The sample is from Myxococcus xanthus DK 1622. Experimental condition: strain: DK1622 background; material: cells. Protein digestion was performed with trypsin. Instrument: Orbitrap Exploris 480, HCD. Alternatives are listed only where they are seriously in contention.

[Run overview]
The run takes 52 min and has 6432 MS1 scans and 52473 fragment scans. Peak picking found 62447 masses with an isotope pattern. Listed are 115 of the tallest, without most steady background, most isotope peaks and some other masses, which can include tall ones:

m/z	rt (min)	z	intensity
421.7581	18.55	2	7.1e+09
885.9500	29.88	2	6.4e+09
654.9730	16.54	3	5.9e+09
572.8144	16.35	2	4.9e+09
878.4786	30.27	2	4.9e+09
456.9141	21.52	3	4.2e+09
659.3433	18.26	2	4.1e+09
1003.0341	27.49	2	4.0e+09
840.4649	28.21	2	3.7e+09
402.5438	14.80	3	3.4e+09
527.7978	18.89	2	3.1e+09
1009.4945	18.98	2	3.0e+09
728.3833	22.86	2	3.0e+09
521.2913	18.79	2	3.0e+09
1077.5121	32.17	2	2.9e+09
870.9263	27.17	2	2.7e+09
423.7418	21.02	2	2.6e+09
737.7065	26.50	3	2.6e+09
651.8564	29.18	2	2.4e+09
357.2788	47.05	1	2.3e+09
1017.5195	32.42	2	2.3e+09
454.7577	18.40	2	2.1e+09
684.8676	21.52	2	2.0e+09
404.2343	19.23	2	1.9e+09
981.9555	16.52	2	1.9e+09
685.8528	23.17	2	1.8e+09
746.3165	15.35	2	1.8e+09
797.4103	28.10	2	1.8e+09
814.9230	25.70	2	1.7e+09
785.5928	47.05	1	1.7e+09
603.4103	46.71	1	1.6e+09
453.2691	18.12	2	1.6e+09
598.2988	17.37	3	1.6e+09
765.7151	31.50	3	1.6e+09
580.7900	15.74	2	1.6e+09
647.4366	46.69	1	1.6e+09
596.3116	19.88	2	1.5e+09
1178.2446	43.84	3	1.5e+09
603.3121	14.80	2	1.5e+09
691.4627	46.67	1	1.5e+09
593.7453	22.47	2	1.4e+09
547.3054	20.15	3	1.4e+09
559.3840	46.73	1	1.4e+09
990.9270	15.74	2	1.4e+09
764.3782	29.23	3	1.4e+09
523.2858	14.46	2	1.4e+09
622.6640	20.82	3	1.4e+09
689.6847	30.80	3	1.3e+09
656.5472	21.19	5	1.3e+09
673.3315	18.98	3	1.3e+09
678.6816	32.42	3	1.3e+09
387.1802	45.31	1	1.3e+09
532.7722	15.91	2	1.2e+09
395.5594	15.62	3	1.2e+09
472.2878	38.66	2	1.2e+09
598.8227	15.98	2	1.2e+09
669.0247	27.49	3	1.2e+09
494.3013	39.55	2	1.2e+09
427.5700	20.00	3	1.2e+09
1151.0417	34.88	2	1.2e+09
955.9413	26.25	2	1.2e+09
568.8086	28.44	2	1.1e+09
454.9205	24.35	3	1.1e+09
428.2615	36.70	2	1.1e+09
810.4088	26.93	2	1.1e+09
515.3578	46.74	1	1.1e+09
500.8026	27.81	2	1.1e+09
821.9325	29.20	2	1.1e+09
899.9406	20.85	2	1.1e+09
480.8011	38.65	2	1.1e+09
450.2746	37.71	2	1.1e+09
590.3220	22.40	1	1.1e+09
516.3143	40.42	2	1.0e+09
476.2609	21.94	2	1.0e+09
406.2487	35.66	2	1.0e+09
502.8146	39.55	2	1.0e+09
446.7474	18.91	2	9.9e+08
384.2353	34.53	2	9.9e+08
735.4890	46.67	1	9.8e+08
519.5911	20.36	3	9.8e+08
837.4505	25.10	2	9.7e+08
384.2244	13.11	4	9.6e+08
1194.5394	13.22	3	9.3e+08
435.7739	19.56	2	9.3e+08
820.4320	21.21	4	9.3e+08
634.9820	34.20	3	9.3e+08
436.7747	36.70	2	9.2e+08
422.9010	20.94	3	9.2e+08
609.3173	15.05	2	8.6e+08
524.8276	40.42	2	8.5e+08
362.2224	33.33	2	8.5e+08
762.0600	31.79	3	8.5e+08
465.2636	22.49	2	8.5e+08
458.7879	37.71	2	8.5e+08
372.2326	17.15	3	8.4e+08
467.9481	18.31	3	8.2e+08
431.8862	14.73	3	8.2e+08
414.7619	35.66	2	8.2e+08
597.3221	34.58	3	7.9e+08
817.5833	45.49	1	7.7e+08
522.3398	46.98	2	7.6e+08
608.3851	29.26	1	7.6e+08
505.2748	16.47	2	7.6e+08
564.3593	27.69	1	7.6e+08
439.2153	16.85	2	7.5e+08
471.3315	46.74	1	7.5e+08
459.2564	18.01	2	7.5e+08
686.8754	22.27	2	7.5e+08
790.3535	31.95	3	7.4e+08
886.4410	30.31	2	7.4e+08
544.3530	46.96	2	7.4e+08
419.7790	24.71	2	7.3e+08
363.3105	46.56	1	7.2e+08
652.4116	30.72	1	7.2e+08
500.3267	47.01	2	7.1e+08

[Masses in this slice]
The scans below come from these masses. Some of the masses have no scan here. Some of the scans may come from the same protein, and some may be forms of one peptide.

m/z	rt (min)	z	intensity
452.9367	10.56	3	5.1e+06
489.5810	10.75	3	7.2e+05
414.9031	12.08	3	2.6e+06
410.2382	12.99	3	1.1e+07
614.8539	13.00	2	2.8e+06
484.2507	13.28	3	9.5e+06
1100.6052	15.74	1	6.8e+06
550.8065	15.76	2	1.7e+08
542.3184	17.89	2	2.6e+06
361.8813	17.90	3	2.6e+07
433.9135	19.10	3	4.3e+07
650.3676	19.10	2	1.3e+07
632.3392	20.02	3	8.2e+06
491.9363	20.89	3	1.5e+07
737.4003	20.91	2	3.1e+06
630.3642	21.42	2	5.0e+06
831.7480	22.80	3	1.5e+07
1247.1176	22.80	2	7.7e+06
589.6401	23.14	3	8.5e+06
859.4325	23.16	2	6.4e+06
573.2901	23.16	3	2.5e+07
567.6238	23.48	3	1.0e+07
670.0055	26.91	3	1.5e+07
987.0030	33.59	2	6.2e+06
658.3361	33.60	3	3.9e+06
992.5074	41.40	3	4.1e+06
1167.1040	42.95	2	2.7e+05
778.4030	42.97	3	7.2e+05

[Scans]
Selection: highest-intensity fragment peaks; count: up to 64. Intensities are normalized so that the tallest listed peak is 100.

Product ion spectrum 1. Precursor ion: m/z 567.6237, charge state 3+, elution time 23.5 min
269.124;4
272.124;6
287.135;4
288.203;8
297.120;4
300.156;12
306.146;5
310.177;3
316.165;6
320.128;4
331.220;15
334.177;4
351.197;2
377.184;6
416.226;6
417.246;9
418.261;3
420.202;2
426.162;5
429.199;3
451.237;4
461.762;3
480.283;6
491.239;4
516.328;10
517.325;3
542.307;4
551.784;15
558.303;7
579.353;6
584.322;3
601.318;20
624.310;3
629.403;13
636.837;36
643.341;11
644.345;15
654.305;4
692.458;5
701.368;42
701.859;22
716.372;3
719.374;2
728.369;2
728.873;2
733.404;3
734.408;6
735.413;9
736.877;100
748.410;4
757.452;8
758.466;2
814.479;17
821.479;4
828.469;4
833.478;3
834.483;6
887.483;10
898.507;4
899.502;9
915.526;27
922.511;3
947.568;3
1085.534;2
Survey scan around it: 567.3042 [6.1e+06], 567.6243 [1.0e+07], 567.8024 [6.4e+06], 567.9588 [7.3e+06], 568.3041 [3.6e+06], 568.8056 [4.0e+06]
Likeliest peptide: DIAEAVAAEGQSIDRR (confidence 0.90)
Labelled peaks: y2+ 331.220, y7++ 416.226, y10++ 551.784, y11++ 601.318, y12++ 636.837, y14++ 736.877, b3+ 300.156, b4+ 429.199, y4-NH3+ 542.307, y10-NH3+ 1085.534, y14-NH3++ 728.369, int(AEA) 272.124, y14-NH3++ isotope 728.873

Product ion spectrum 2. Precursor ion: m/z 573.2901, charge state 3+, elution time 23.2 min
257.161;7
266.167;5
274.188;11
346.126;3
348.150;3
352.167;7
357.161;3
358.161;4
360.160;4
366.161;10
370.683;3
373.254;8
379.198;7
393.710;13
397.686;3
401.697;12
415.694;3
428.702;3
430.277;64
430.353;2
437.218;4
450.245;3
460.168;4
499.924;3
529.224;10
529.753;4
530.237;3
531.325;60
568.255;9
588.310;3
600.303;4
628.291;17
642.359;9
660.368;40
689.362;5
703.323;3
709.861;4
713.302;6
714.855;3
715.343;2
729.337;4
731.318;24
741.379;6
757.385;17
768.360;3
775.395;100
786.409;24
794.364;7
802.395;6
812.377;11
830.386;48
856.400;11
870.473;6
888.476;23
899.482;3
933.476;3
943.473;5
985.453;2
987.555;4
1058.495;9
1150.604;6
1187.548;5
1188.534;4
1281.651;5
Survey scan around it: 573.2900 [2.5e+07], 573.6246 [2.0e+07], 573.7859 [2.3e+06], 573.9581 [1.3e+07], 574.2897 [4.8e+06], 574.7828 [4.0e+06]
Likeliest peptide: TTPHMYVIDETGVVR (confidence 0.99)
Labelled peaks: y2+ 274.188, y3+ 373.254, y4+ 430.277, y5+ 531.325, y5++ 266.167, y6+ 660.368, y7+ 775.395, y8+ 888.476, y9+ 987.555, y10+ 1150.604, y11+ 1281.651, y12++ 709.861, b4+ 437.218, b5+ 568.255, b6+ 731.318, b6++ 366.161, b7+ 830.386, b7++ 415.694, b8+ 943.473, b9+ 1058.495, b9++ 529.753, b10+ 1187.548, y2-NH3+ 257.161, y6-H2O+ 642.359, y7-H2O+ 757.385, y7-H2O++ 379.198, y8-H2O+ 870.473, b6-H2O+ 713.302, b6-H2O++ 357.161, b7-H2O+ 812.377, a6+ 703.323, a7+ 802.395, int(DET) 346.126, int(IDE) 358.161, int(PHMY) 529.224, int(PHMYV) 628.291, int(PHMYVI) 741.379
Looks chimeric with: MDLPTANLDR (2+, m/z 573.28): b3+ 360.160, y5+ 588.310, y6+ 689.362, y7+ 786.409

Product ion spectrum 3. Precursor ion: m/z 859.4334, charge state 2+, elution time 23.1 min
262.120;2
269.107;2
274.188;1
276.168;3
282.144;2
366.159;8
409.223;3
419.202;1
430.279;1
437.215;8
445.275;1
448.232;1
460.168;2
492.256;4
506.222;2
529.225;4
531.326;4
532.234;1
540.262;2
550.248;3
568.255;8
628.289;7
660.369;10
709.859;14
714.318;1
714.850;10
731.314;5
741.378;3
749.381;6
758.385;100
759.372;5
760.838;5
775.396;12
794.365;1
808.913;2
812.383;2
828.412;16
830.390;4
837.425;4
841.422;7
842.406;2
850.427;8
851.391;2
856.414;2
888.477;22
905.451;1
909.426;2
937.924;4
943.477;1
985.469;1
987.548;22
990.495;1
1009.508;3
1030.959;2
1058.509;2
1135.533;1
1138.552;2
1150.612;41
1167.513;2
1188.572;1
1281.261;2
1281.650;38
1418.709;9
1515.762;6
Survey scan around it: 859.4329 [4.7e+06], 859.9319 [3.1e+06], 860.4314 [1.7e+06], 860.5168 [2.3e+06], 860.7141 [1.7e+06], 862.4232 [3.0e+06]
The same neutral mass as scan 2, at another charge and at about the same time. Recurring here: that scan's y5+, y6+, y7+, y8+, y9+, y10+, y11+ and y12++.
Likeliest peptide: TTPHMYVIDETGVVR (confidence 0.99)
Labelled peaks: y2+ 274.188, y4+ 430.279, y5+ 531.326, y6+ 660.369, y7+ 775.396, y8+ 888.477, y9+ 987.548, y10+ 1150.612, y11+ 1281.650, y12+ 1418.709, y12++ 709.859, y13+ 1515.762, y13++ 758.385, y14++ 808.913, b4+ 437.215, b5+ 568.255, b6+ 731.314, b7+ 830.390, b8+ 943.477, b9+ 1058.509, y13-H2O++ 749.381, b3-H2O+ 282.144, b4-H2O+ 419.202, b5-H2O+ 550.248, b7-H2O+ 812.383, a4+ 409.223, a5+ 540.262, precursor-H2O++ 850.427, int(HM) 269.107, int(PHM) 366.159, int(PHMY) 529.225, int(PHMYV) 628.289, int(PHMYVI) 741.378

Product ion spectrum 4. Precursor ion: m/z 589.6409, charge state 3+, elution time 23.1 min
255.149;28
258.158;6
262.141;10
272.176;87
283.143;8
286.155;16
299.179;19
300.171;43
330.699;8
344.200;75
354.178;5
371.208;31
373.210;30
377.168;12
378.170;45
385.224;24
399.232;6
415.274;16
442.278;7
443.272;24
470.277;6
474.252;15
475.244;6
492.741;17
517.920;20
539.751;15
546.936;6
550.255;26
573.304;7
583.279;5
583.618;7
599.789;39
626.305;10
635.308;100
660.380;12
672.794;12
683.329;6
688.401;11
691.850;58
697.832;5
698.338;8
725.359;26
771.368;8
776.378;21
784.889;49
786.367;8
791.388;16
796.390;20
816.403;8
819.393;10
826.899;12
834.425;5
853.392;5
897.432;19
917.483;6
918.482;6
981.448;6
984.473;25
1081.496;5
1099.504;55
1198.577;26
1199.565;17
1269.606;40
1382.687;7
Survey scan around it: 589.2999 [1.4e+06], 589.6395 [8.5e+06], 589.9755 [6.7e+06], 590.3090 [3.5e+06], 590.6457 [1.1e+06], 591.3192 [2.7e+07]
Likeliest peptide: VVWLAVDSTAHNTPEK (confidence 0.99)
Labelled peaks: y3+ 373.210, y4+ 474.252, y6+ 725.359, y7+ 796.390, y9+ 984.473, y9++ 492.741, y10+ 1099.504, y10++ 550.255, y11+ 1198.577, y11++ 599.789, y12+ 1269.606, y12++ 635.308, y13+ 1382.687, y13++ 691.850, y14++ 784.889, y15++ 834.425, b3+ 385.224, y6-H2O++ 354.178, y10-H2O+ 1081.496, y12-H2O++ 626.305, y14-NH3++ 776.378, int(VW-CO) 258.158, int(WL-CO) 272.176, int(VW) 286.155, int(WL) 300.171, int(WLA) 371.208, int(VWLA) 470.277

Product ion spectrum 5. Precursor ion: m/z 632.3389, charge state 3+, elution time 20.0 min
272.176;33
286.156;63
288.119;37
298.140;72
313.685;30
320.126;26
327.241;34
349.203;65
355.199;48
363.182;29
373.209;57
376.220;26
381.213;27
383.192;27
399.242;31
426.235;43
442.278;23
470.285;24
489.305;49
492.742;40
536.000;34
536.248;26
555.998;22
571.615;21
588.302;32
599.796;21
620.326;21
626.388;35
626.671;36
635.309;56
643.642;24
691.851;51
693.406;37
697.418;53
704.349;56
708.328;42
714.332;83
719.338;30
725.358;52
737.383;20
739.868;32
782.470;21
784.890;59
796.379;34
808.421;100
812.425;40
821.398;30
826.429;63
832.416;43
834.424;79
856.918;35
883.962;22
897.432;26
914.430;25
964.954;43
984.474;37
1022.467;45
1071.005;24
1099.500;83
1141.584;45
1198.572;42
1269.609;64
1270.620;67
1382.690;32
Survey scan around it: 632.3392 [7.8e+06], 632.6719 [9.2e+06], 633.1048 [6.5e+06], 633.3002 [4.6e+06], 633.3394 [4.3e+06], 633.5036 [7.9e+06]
Compared with scan 4, the neutral mass is about 128.09 Da heavier. Recurring here: scan 4's y11+, y11++, y12+, y12++, y13+, y13++, y14++ and y15++.
Likeliest peptide: KVVWLAVDSTAHNTPEK (confidence 0.99)
Labelled peaks: y3+ 373.209, y5+ 588.302, y6+ 725.358, y6++ 363.182, y8+ 897.432, y9+ 984.474, y9++ 492.742, y10+ 1099.500, y11+ 1198.572, y11++ 599.796, y12+ 1269.609, y12++ 635.309, y13+ 1382.690, y13++ 691.851, y14++ 784.890, y15++ 834.424, y16++ 883.962, b3+ 327.241, y3-H2O+ 355.199, y6-NH3+ 708.328, precursor-NH3+++ 626.671, int(VWL) 399.242, y12+ isotope 1270.620

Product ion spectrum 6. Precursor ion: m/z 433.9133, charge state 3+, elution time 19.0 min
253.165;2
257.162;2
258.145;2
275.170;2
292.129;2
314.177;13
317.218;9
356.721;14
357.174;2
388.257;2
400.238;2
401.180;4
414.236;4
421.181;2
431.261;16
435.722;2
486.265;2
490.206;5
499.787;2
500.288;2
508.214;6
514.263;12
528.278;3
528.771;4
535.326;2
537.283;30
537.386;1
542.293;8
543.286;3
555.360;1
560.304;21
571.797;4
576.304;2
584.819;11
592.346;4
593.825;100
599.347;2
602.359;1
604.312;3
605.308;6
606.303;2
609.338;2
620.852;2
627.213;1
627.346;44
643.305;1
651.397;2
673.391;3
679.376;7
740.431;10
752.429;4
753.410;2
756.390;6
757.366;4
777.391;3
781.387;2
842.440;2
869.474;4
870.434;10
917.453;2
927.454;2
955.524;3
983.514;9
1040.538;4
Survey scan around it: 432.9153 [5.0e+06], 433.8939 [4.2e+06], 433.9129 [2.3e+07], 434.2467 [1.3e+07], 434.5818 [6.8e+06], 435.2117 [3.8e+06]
Likeliest peptide: ILREDIENLGK (confidence 0.99)
Labelled peaks: y3+ 317.218, y4+ 431.261, y5+ 560.304, y6+ 673.391, y8+ 917.453, y9++ 537.283, y10++ 593.825, b5+ 627.346, b5++ 314.177, b6+ 740.431, b7+ 869.474, b8+ 983.514, y4-NH3+ 414.236, y5-H2O+ 542.293, y9-H2O++ 528.278, y9-NH3++ 528.771, y10-H2O++ 584.819, b5-H2O+ 609.338, a5+ 599.347, a8+ 955.524, int(IEN) 357.174, int(RED) 401.180, int(LRED) 514.263

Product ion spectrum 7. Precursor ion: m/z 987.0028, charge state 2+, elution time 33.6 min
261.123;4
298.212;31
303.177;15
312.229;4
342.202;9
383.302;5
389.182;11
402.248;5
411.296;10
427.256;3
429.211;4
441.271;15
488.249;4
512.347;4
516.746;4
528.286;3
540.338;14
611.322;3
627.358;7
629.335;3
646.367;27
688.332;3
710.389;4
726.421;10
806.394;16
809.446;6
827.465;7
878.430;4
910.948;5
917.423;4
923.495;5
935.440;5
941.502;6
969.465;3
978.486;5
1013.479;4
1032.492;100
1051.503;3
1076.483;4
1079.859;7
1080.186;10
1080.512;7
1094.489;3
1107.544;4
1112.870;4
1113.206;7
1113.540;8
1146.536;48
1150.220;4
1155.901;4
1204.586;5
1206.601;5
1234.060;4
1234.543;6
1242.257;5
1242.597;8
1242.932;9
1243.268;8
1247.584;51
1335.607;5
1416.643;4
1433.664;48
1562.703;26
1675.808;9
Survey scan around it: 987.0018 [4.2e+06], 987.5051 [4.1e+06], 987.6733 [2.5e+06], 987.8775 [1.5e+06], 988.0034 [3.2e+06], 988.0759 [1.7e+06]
Likeliest peptide: VVVLEWTNPEC[Carbamidomethyl]PFVQR (confidence 0.99)
Labelled peaks: y2+ 303.177, y3+ 402.248, y5+ 646.367, y6+ 806.394, y7+ 935.440, y8+ 1032.492, y8++ 516.746, y9+ 1146.536, y10+ 1247.584, y11+ 1433.664, y12+ 1562.703, b3+ 298.212, b4+ 411.296, b5+ 540.338, b6+ 726.421, b7+ 827.465, b8+ 941.502, y5-NH3+ 629.335, y7-H2O+ 917.423, y11-NH3+ 1416.643, b8-H2O+ 923.495, a4+ 383.302, a5+ 512.347, precursor-NH3++ 978.486, int(VVL) 312.229, int(VLE) 342.202, int(LEW) 429.211, int(VVLE) 441.271

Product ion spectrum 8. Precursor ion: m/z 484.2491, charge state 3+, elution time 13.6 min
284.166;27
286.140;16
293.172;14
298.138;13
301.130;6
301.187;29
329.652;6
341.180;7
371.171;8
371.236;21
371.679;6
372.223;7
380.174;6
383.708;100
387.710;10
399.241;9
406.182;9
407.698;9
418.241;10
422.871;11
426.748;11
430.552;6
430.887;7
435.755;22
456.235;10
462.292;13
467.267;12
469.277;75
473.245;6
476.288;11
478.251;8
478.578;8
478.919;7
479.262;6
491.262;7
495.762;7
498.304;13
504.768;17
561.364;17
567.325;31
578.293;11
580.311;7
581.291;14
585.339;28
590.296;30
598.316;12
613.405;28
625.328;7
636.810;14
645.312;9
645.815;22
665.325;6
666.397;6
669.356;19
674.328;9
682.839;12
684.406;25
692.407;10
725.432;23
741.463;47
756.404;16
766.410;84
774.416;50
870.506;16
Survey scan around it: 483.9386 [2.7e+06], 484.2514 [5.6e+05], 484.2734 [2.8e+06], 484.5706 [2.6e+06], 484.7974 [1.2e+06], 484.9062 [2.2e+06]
Likeliest peptide: HYKNDTMVTTLK (confidence 0.90)
Labelled peaks: y4+ 462.292, y5+ 561.364, y6+ 692.407, b2+ 301.130, b5++ 329.652, b6++ 380.174, b6-H2O++ 371.171, precursor-H2O+++ 478.251, precursor-NH3+++ 478.578
Looks chimeric with: KAAQVSVPAEPPQK (3+, m/z 483.94): y3+ 372.223, y4+ 469.277, b5+ 498.304, b6+ 585.339, y6+ 669.356, b7+ 684.406, y7+ 766.410

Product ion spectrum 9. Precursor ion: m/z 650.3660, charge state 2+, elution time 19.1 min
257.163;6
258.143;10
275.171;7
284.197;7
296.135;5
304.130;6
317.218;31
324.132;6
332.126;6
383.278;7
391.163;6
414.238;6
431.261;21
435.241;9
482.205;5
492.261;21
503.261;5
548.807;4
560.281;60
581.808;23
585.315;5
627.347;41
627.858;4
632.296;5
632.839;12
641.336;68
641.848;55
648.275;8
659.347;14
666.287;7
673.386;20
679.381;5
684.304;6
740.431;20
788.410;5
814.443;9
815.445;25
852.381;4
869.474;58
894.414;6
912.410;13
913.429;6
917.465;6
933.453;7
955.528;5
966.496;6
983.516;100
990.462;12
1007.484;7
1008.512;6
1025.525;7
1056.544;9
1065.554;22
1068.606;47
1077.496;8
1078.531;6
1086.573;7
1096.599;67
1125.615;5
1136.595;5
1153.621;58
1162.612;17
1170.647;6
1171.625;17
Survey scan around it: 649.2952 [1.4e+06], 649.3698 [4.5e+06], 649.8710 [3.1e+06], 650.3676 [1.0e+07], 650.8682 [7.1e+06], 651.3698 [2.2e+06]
The same neutral mass as scan 6, in a different charge state and at about the same time. Recurring here: that scan's b5+, b6+, b7+, b8+, y3+, y4+, y6+ and y8+.
Likeliest peptide: ILREDIENLGK (confidence 0.99)
Labelled peaks: y3+ 317.218, y4+ 431.261, y6+ 673.386, y7+ 788.410, y8+ 917.465, b3+ 383.278, b5+ 627.347, b6+ 740.431, b7+ 869.474, b7++ 435.241, b8+ 983.516, b8++ 492.261, b9+ 1096.599, b9++ 548.807, b10+ 1153.621, y4-NH3+ 414.238, y10-NH3++ 585.315, b8-NH3+ 966.496, b10-NH3+ 1136.595, a9+ 1068.606, precursor-NH3++ 641.848

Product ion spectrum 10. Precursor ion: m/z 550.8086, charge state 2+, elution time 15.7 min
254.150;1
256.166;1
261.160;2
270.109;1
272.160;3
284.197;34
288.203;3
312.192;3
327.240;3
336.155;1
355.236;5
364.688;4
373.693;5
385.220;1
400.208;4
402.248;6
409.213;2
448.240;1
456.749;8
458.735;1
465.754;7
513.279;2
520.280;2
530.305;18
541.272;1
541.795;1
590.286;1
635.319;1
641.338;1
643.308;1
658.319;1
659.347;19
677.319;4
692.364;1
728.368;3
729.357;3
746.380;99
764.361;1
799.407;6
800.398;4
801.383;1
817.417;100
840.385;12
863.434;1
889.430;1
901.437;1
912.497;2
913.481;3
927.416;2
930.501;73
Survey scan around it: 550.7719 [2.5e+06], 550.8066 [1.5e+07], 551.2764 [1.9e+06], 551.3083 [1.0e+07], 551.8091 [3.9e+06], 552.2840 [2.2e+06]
Likeliest peptide: AVLASEQNLR (confidence 0.99)
Labelled peaks: y2+ 288.203, y3+ 402.248, y4+ 530.305, y5+ 659.347, y6+ 746.380, y6++ 373.693, y7+ 817.417, y7++ 409.213, y8+ 930.501, y8++ 465.754, b3+ 284.197, b4+ 355.236, y3-NH3+ 385.220, y4-NH3+ 513.279, y5-H2O+ 641.338, y6-H2O+ 728.368, y6-NH3+ 729.357, y6-H2O++ 364.688, y7-H2O+ 799.407, y7-H2O++ 400.208, y8-H2O+ 912.497, y8-NH3+ 913.481, y8-H2O++ 456.749, a4+ 327.240, int(LAS-H2O) 254.150, int(LAS) 272.160

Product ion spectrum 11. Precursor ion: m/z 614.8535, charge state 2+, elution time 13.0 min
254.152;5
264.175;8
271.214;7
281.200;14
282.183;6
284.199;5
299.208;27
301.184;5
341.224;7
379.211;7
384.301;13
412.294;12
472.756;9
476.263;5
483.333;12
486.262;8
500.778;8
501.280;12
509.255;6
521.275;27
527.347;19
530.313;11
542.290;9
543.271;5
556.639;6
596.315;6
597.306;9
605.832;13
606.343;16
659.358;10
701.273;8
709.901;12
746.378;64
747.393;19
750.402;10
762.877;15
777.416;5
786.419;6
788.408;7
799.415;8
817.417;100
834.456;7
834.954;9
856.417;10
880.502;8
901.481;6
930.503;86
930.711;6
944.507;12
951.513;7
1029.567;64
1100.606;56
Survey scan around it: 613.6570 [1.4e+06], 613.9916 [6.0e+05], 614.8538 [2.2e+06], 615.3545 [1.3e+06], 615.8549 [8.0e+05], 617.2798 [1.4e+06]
Relative to scan 10, this peptide measures about 128.09 Da heavier. Recurring here: scan 10's y4+, y5+, y6+, y7+ and y8+. Shifted by that mass: that scan's b3+ to 412.294 (b4+ here), b4+ to 483.333 (b5+ here).
Likeliest peptide: KAVLASEQNLR (confidence 0.99)
Labelled peaks: y4+ 530.313, y5+ 659.358, y6+ 746.378, y7+ 817.417, y8+ 930.503, y9+ 1029.567, y10+ 1100.606, b3+ 299.208, b4+ 412.294, b5+ 483.333, y7-H2O+ 799.415, y10-NH3++ 542.290, b3-H2O+ 281.200, b3-NH3+ 282.183, a3+ 271.214, a4+ 384.301, precursor-NH3++ 606.343, int(AVL) 284.199

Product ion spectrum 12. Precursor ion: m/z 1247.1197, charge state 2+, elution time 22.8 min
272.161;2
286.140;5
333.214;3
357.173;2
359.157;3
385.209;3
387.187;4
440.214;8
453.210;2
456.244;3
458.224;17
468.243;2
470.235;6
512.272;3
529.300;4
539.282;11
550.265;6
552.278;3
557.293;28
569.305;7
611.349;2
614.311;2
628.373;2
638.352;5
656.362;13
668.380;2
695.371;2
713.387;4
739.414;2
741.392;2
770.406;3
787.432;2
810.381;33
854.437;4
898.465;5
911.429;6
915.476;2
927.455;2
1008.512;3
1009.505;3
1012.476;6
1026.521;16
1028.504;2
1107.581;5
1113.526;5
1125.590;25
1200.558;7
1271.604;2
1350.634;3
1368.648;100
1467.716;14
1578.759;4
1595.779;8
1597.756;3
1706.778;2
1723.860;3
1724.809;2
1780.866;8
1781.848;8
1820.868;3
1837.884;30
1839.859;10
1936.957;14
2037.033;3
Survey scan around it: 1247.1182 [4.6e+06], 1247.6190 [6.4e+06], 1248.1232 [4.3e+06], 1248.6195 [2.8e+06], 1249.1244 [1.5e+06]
Likeliest peptide: TAVDAVVGGQQVPASTTTPYGC[Carbamidomethyl]SVK (confidence 0.99)
Labelled peaks: y3+ 333.214, y5+ 550.265, y7+ 810.381, y8+ 911.429, y9+ 1012.476, y10+ 1113.526, y11+ 1200.558, y12+ 1271.604, y13+ 1368.648, y14+ 1467.716, y15+ 1595.779, y17+ 1780.866, y18+ 1837.884, y19+ 1936.957, b3+ 272.161, b4+ 387.187, b5+ 458.224, b6+ 557.293, b7+ 656.362, b8+ 713.387, b9+ 770.406, b10+ 898.465, b11+ 1026.521, b12+ 1125.590, y13-H2O+ 1350.634, y15-NH3+ 1578.759, b5-H2O+ 440.214, b6-H2O+ 539.282, b7-H2O+ 638.352, b8-H2O+ 695.371, b11-H2O+ 1008.512, b11-NH3+ 1009.505, b12-H2O+ 1107.581, a6+ 529.300, int(AVD) 286.140, int(VDAV) 385.209

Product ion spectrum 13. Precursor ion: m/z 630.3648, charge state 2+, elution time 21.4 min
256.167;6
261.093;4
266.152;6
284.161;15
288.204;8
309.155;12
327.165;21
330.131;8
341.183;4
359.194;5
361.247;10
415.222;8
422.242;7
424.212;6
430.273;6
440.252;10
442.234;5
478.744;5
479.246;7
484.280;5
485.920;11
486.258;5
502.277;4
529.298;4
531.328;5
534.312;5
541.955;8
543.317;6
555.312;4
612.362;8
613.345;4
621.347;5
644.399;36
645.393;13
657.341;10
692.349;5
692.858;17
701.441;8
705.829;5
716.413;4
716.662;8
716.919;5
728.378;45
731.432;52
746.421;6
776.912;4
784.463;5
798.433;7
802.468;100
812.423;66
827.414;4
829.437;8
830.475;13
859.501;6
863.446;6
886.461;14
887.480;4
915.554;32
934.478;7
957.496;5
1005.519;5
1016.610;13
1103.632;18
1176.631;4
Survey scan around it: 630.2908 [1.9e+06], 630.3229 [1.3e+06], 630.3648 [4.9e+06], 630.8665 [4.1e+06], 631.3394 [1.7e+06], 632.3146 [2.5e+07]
Likeliest peptide: GVSTLASPSVITK (confidence 0.99)
Labelled peaks: y3+ 361.247, y6+ 644.399, y7+ 731.432, y8+ 802.468, y9+ 915.554, y10+ 1016.610, y11+ 1103.632, b6+ 529.298, y8-H2O+ 784.463, y11-H2O++ 543.317, b4-H2O+ 327.165, b5-H2O+ 440.252, int(PSV-H2O) 266.152, int(PSV) 284.161

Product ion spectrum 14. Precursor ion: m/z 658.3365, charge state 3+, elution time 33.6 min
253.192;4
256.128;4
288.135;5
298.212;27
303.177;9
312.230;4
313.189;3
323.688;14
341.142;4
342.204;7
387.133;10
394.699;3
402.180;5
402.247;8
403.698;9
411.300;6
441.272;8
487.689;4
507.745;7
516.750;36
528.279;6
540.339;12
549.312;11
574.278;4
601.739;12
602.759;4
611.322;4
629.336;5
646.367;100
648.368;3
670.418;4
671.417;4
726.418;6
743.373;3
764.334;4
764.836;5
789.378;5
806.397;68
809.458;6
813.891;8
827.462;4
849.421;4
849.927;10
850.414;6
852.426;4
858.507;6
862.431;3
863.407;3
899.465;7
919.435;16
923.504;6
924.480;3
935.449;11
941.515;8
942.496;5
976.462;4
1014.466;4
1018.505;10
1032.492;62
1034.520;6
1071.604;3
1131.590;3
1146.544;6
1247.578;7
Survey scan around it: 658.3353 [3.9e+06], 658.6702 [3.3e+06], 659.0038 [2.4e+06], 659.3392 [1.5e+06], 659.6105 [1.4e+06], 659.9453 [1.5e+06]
Same neutral mass as scan 7, at another charge and at about the same time. Recurring here: scan 7's y3+, y5+, y6+, y7+, y8+, y8++, y9+ and y10+.
Likeliest peptide: VVVLEWTNPEC[Carbamidomethyl]PFVQR (confidence 0.99)
Labelled peaks: y2+ 303.177, y3+ 402.247, y4+ 549.312, y5+ 646.367, y5++ 323.688, y6+ 806.397, y6++ 403.698, y7+ 935.449, y8+ 1032.492, y8++ 516.750, y9+ 1146.544, y10+ 1247.578, b3+ 298.212, b4+ 411.300, b5+ 540.339, b6+ 726.418, b7+ 827.462, b8+ 941.515, y5-NH3+ 629.336, y6-NH3+ 789.378, y8-H2O++ 507.745, b7-H2O+ 809.458, b8-H2O+ 923.504, b8-NH3+ 924.480, int(WT) 288.135, int(VVL) 312.230, int(VLE) 342.204, int(PEC[Carbamidomethyl]) 387.133, int(WTN) 402.180, int(VVLE) 441.272, int(VLEW) 528.279

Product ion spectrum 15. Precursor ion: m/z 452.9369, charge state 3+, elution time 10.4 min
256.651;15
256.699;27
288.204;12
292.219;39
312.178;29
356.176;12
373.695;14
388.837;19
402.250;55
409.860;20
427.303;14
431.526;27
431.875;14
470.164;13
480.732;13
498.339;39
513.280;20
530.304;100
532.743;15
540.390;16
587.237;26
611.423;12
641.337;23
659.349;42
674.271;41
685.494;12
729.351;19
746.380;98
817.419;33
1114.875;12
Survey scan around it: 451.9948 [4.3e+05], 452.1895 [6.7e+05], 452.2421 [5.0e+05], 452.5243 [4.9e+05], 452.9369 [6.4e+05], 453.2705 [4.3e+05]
Relative to scan 11, the neutral mass is about 128.10 Da heavier. Recurring here: that scan's y4+, y5+, y6+ and y7+. Shifted by that mass: that scan's b3+ to 427.303 (b4+ here), b4+ to 540.390 (b5+ here), b5+ to 611.423 (b6+ here).
Likeliest peptide: KKAVLASEQNLR (confidence 0.99)
Labelled peaks: y2+ 288.204, y3+ 402.250, y4+ 530.304, y5+ 659.349, y6+ 746.380, y6++ 373.695, y7+ 817.419, b4+ 427.303, b5+ 540.390, b6+ 611.423, y4-NH3+ 513.280, y5-H2O+ 641.337, y6-NH3+ 729.351

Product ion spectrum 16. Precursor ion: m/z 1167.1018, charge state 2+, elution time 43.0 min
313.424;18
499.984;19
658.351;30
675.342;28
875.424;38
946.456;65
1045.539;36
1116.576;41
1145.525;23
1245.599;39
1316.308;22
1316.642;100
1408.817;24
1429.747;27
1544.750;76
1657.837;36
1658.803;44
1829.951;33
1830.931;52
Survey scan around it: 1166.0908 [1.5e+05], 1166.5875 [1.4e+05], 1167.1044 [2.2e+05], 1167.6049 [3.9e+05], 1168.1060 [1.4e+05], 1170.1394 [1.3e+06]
Likeliest peptide: LFGSVTALDIAEAVAAEGQSIDR (confidence 0.99)
Labelled peaks: y6+ 675.342, y8+ 875.424, y9+ 946.456, y10+ 1045.539, y11+ 1116.576, y12+ 1245.599, y13+ 1316.642, y14+ 1429.747, y15+ 1544.750, y16+ 1657.837, y18+ 1829.951, b7-H2O+ 658.351

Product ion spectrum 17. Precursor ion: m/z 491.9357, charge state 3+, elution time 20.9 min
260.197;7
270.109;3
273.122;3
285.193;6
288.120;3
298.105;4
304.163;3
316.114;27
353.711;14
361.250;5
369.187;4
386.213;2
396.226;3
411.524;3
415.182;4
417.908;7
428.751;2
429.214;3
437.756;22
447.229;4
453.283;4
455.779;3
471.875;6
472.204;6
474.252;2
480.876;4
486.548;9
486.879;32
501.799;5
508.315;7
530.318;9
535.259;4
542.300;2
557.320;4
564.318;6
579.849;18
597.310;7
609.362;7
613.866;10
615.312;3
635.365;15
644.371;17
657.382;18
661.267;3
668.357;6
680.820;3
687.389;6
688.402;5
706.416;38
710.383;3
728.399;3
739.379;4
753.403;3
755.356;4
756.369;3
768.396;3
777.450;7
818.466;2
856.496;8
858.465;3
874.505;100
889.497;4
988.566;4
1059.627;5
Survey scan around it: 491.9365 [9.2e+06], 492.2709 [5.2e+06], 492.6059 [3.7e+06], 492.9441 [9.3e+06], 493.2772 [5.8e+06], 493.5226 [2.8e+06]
Likeliest peptide: DAEVGKPAPTFTLK (confidence 0.99)
Labelled peaks: y2+ 260.197, y3+ 361.250, y4+ 508.315, y5+ 609.362, y6+ 706.416, y6++ 353.711, y7+ 777.450, y8+ 874.505, y8++ 437.756, y9++ 501.799, y10+ 1059.627, y10++ 530.318, y11++ 579.849, y12++ 644.371, b3+ 316.114, b4+ 415.182, b5+ 472.204, b8+ 768.396, y6-H2O+ 688.402, y8-H2O+ 856.496, y8-H2O++ 428.751, y12-H2O++ 635.365, b3-H2O+ 298.105, a3+ 288.120, int(VGK) 285.193, int(PAPTFT) 615.312

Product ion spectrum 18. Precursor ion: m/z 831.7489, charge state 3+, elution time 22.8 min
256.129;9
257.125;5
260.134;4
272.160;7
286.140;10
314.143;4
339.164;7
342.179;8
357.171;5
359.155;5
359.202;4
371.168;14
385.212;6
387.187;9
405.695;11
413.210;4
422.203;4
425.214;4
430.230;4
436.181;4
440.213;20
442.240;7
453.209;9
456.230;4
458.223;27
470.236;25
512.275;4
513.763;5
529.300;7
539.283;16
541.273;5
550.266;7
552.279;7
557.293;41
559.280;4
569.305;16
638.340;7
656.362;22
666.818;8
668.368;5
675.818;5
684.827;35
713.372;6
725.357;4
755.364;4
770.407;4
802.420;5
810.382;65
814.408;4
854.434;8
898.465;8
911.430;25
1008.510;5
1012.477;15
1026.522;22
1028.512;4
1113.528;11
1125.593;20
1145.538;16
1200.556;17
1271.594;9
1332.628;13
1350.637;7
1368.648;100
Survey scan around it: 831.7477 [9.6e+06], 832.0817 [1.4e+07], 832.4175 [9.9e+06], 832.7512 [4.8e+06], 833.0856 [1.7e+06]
The same neutral mass as scan 12, at another charge and at about the same time. Shared peaks include scan 12's y5+, y7+, y8+, y9+, y10+, y11+, y12+ and y13+.
Likeliest peptide: TAVDAVVGGQQVPASTTTPYGC[Carbamidomethyl]SVK (confidence 0.99)
Labelled peaks: y5+ 550.266, y6++ 357.171, y7+ 810.382, y7++ 405.695, y8+ 911.430, y9+ 1012.477, y10+ 1113.528, y11+ 1200.556, y12+ 1271.594, y13+ 1368.648, y13++ 684.827, b3+ 272.160, b4+ 387.187, b5+ 458.223, b6+ 557.293, b7+ 656.362, b9+ 770.407, b10+ 898.465, b11+ 1026.522, b12+ 1125.593, y13-H2O+ 1350.637, y13-H2O++ 675.818, y14-H2O++ 725.357, b5-H2O+ 440.213, b6-H2O+ 539.283, b11-H2O+ 1008.510, a5+ 430.230, a6+ 529.300, int(PAS) 256.129, int(QQ) 257.125, int(AVD) 286.140, int(GQQ) 314.143, int(VGGQ) 342.179, int(GGQQ) 371.168

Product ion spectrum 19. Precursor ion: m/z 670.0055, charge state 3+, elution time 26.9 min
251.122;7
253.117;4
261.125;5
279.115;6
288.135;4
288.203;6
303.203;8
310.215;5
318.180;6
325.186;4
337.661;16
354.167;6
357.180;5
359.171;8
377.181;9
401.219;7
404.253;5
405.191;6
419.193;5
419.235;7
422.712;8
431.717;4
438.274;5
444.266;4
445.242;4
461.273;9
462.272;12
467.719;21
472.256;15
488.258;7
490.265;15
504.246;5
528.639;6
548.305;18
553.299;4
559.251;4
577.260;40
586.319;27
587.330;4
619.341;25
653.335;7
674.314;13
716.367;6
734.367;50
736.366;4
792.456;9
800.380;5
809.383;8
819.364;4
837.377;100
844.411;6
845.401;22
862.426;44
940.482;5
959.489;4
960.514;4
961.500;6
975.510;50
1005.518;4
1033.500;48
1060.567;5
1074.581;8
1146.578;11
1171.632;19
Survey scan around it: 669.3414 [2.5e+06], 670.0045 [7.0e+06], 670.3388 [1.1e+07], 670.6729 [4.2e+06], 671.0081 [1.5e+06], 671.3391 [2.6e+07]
Likeliest peptide: KDEGFPYPVLQDASGTVGK (confidence 0.99)
Labelled peaks: y3+ 303.203, y4+ 404.253, y5+ 461.273, y6+ 548.305, y7+ 619.341, y8+ 734.367, y9+ 862.426, y9++ 431.717, y10+ 975.510, y10++ 488.258, y11+ 1074.581, y12+ 1171.632, y12++ 586.319, b5+ 577.260, b6+ 674.314, b6++ 337.661, b7+ 837.377, b7++ 419.193, b8++ 467.719, b9+ 1033.500, b10+ 1146.578, y8-NH3++ 359.171, y9-H2O+ 844.411, y9-NH3+ 845.401, y9-H2O++ 422.712, b5-H2O+ 559.251, b7-H2O+ 819.364, a7+ 809.383, int(PY) 261.125, int(PVL) 310.215, int(PVLQ) 438.274, int(PVLQD) 553.299

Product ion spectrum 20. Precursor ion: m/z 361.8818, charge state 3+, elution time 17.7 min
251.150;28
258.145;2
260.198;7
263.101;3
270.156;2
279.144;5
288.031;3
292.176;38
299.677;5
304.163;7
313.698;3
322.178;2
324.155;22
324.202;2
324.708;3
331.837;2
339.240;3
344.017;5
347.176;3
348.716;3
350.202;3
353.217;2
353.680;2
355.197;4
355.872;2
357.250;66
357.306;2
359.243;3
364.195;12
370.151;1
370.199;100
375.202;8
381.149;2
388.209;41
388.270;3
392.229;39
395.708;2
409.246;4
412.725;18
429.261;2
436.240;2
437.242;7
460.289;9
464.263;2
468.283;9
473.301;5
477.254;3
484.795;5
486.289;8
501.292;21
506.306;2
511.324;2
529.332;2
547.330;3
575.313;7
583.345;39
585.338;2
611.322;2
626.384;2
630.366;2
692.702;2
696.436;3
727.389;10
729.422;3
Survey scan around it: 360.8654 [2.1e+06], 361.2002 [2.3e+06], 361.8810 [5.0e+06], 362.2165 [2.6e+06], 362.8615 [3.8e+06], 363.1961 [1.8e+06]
Likeliest peptide: HIHLPEPIK (confidence 0.99)
Labelled peaks: y2+ 260.198, y3+ 357.250, y4+ 486.289, y5+ 583.345, y5++ 292.176, y6+ 696.436, y6++ 348.716, b2+ 251.150, b3+ 388.209, b4+ 501.292, b5++ 299.677, b6+ 727.389, b6++ 364.195, b7++ 412.725, y3-H2O+ 339.240, y4-H2O+ 468.283, b3-H2O+ 370.199, b6-H2O++ 355.197, a4+ 473.301, int(PEP) 324.155, int(LPEP) 437.242

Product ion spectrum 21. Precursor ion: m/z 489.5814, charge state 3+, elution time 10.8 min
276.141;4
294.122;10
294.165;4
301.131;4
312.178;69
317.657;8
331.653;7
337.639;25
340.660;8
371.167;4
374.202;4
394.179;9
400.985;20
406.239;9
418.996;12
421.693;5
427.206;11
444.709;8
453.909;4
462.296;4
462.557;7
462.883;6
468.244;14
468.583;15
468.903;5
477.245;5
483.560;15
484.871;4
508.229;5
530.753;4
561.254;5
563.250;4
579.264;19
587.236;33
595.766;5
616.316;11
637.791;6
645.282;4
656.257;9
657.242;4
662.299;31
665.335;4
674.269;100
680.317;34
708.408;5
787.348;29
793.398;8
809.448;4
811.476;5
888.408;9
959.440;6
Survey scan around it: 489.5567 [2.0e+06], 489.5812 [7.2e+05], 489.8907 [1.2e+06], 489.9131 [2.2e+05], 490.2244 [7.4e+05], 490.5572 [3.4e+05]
Relative to scan 8, this peptide measures about 16.00 Da heavier. Recurring here: scan 8's b2+ and y4+. Moved by the same mass: that scan's y6+ to 708.408.
Likeliest peptide: HYKNDTM[Oxidation]VTTLK (confidence 0.90)
Labelled peaks: y4+ 462.296, y6+ 708.408, y7+ 809.448, b2+ 301.131, b6-H2O++ 371.167, b10-NH3++ 595.766
Looks chimeric with: KM[Oxidation]MTATLSC[Carbamidomethyl]DHR (3+, m/z 489.56): b2+ 276.141, y2+ 312.178, y3+ 427.206, b4+ 508.229, b5+ 579.264, y4+ 587.236, y5+ 674.269, b6+ 680.317, b7+ 793.398, y7+ 888.408, y8+ 959.440

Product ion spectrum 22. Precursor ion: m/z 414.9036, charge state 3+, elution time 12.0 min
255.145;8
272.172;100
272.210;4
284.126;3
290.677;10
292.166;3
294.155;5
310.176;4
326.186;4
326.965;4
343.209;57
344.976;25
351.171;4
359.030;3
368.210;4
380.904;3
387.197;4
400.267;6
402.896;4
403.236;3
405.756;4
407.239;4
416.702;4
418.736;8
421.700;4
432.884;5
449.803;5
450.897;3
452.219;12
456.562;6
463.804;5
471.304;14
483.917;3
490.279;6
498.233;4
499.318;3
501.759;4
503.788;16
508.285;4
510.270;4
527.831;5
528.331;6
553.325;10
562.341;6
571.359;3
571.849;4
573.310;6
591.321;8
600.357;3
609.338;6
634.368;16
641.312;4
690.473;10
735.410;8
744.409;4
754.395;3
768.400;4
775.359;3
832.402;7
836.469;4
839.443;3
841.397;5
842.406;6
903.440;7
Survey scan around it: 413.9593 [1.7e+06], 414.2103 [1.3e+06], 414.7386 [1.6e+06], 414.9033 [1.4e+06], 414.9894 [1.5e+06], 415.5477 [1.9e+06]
Likeliest peptide: HVGLTTYKPAR (confidence 0.98)
Labelled peaks: y3+ 343.209, y4+ 471.304, y5+ 634.368, y6+ 735.410, y6++ 368.210, y7+ 836.469, y7++ 418.736, y9++ 503.788, y10++ 553.325, b3+ 294.155, b4+ 407.239, b5+ 508.285, b6+ 609.338, y3-NH3+ 326.186, b5-H2O+ 490.279, b6-H2O+ 591.321, b7-H2O+ 754.395

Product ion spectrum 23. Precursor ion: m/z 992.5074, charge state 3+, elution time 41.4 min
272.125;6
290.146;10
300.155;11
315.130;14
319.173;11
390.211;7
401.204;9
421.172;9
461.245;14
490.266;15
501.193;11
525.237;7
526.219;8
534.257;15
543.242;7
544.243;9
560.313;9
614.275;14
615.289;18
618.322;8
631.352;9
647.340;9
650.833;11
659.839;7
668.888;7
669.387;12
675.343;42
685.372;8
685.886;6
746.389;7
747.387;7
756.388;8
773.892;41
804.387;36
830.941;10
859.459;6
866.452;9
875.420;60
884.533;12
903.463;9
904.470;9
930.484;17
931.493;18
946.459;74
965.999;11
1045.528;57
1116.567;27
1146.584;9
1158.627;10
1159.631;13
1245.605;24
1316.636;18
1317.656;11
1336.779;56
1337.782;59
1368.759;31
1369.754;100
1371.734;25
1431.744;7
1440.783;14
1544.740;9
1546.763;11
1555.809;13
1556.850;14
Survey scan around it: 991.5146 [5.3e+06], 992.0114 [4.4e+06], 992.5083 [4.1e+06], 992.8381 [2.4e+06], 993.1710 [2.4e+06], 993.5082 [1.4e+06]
Compared with scan 16, the neutral mass is about 642.31 Da heavier. Shared peaks include scan 16's y6+, y8+, y9+, y10+, y11+, y12+, y13+ and y15+.
Likeliest peptide: VGDQDKLFGSVTALDIAEAVAAEGQSIDR (confidence 0.99)
Labelled peaks: y2+ 290.146, y4+ 490.266, y5+ 618.322, y6+ 675.343, y7+ 804.387, y8+ 875.420, y9+ 946.459, y10+ 1045.528, y11+ 1116.567, y12+ 1245.605, y13+ 1316.636, y15+ 1544.740, b3+ 272.125, b7+ 756.388, b8+ 903.463, b11+ 1146.584, b13++ 659.839, b14+ 1431.744, b15+ 1546.763, b15++ 773.892, b18++ 930.484, b19++ 965.999, b13-H2O++ 650.833, int(ALD) 300.155, int(EGQ) 315.130, int(TALD) 401.204, b8+ isotope 904.470

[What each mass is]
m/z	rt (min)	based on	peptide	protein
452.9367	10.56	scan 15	KKAVLASEQNLR	rplI
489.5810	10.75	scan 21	HYKNDTM[Oxidation]VTTLK	Thioredoxin domain-containing protein (Q1DFK3)
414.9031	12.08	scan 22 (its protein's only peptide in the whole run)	HVGLTTYKPAR	YtxH domain-containing protein (Q1D5Y3) (rests on one peptide)
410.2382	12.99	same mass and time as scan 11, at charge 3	KAVLASEQNLR	rplI
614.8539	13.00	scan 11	KAVLASEQNLR	rplI
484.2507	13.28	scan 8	HYKNDTMVTTLK	Thioredoxin domain-containing protein (Q1DFK3)
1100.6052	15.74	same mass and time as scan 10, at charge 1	AVLASEQNLR	rplI
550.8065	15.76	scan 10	AVLASEQNLR	rplI
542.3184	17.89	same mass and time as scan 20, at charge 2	HIHLPEPIK	rplI
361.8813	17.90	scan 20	HIHLPEPIK	rplI
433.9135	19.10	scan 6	ILREDIENLGK	rplI
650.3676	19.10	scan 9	ILREDIENLGK	rplI
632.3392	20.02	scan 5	KVVWLAVDSTAHNTPEK	Thioredoxin domain-containing protein (Q1DFK3)
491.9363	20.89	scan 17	DAEVGKPAPTFTLK	Thioredoxin domain-containing protein (Q1DFK3)
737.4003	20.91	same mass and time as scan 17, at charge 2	DAEVGKPAPTFTLK	Thioredoxin domain-containing protein (Q1DFK3)
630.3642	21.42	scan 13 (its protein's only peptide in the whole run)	GVSTLASPSVITK	Glycosyl transferase, group 2 family protein (Q1D1F6) (rests on one peptide)
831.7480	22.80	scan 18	TAVDAVVGGQQVPASTTTPYGC[Carbamidomethyl]SVK	Thioredoxin domain-containing protein (Q1DFK3)
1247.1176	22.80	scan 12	TAVDAVVGGQQVPASTTTPYGC[Carbamidomethyl]SVK	Thioredoxin domain-containing protein (Q1DFK3)
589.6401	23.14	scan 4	VVWLAVDSTAHNTPEK	Thioredoxin domain-containing protein (Q1DFK3)
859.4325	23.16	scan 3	TTPHMYVIDETGVVR	Thioredoxin domain-containing protein (Q1DFK3)
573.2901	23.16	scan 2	TTPHMYVIDETGVVR	Thioredoxin domain-containing protein (Q1DFK3)
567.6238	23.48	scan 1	DIAEAVAAEGQSIDRR	rplI
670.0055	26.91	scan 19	KDEGFPYPVLQDASGTVGK	Thioredoxin domain-containing protein (Q1DFK3)
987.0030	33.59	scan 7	VVVLEWTNPEC[Carbamidomethyl]PFVQR	Thioredoxin domain-containing protein (Q1DFK3)
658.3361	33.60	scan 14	VVVLEWTNPEC[Carbamidomethyl]PFVQR	Thioredoxin domain-containing protein (Q1DFK3)
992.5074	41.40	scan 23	VGDQDKLFGSVTALDIAEAVAAEGQSIDR	rplI
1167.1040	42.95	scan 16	LFGSVTALDIAEAVAAEGQSIDR	rplI
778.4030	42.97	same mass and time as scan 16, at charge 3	LFGSVTALDIAEAVAAEGQSIDR	rplI

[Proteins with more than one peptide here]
- Scans 1, 6, 9, 10, 11, 15, 16, 20 and 23: 8 peptides of Large ribosomal subunit protein bL9 (rplI, Q1D289). These scans cover residues 4-14, 34-45 and 83-121 of its 147 residues.
- Scans 2, 3, 4, 5, 7, 8, 12, 14, 17, 18, 19 and 21: 8 peptides of Thioredoxin domain-containing protein (MXAN_0290, Q1DFK3). These scans cover residues 22-35, 51-78, 84-100, 106-124, 130-144 and 166-190 of its 193 residues.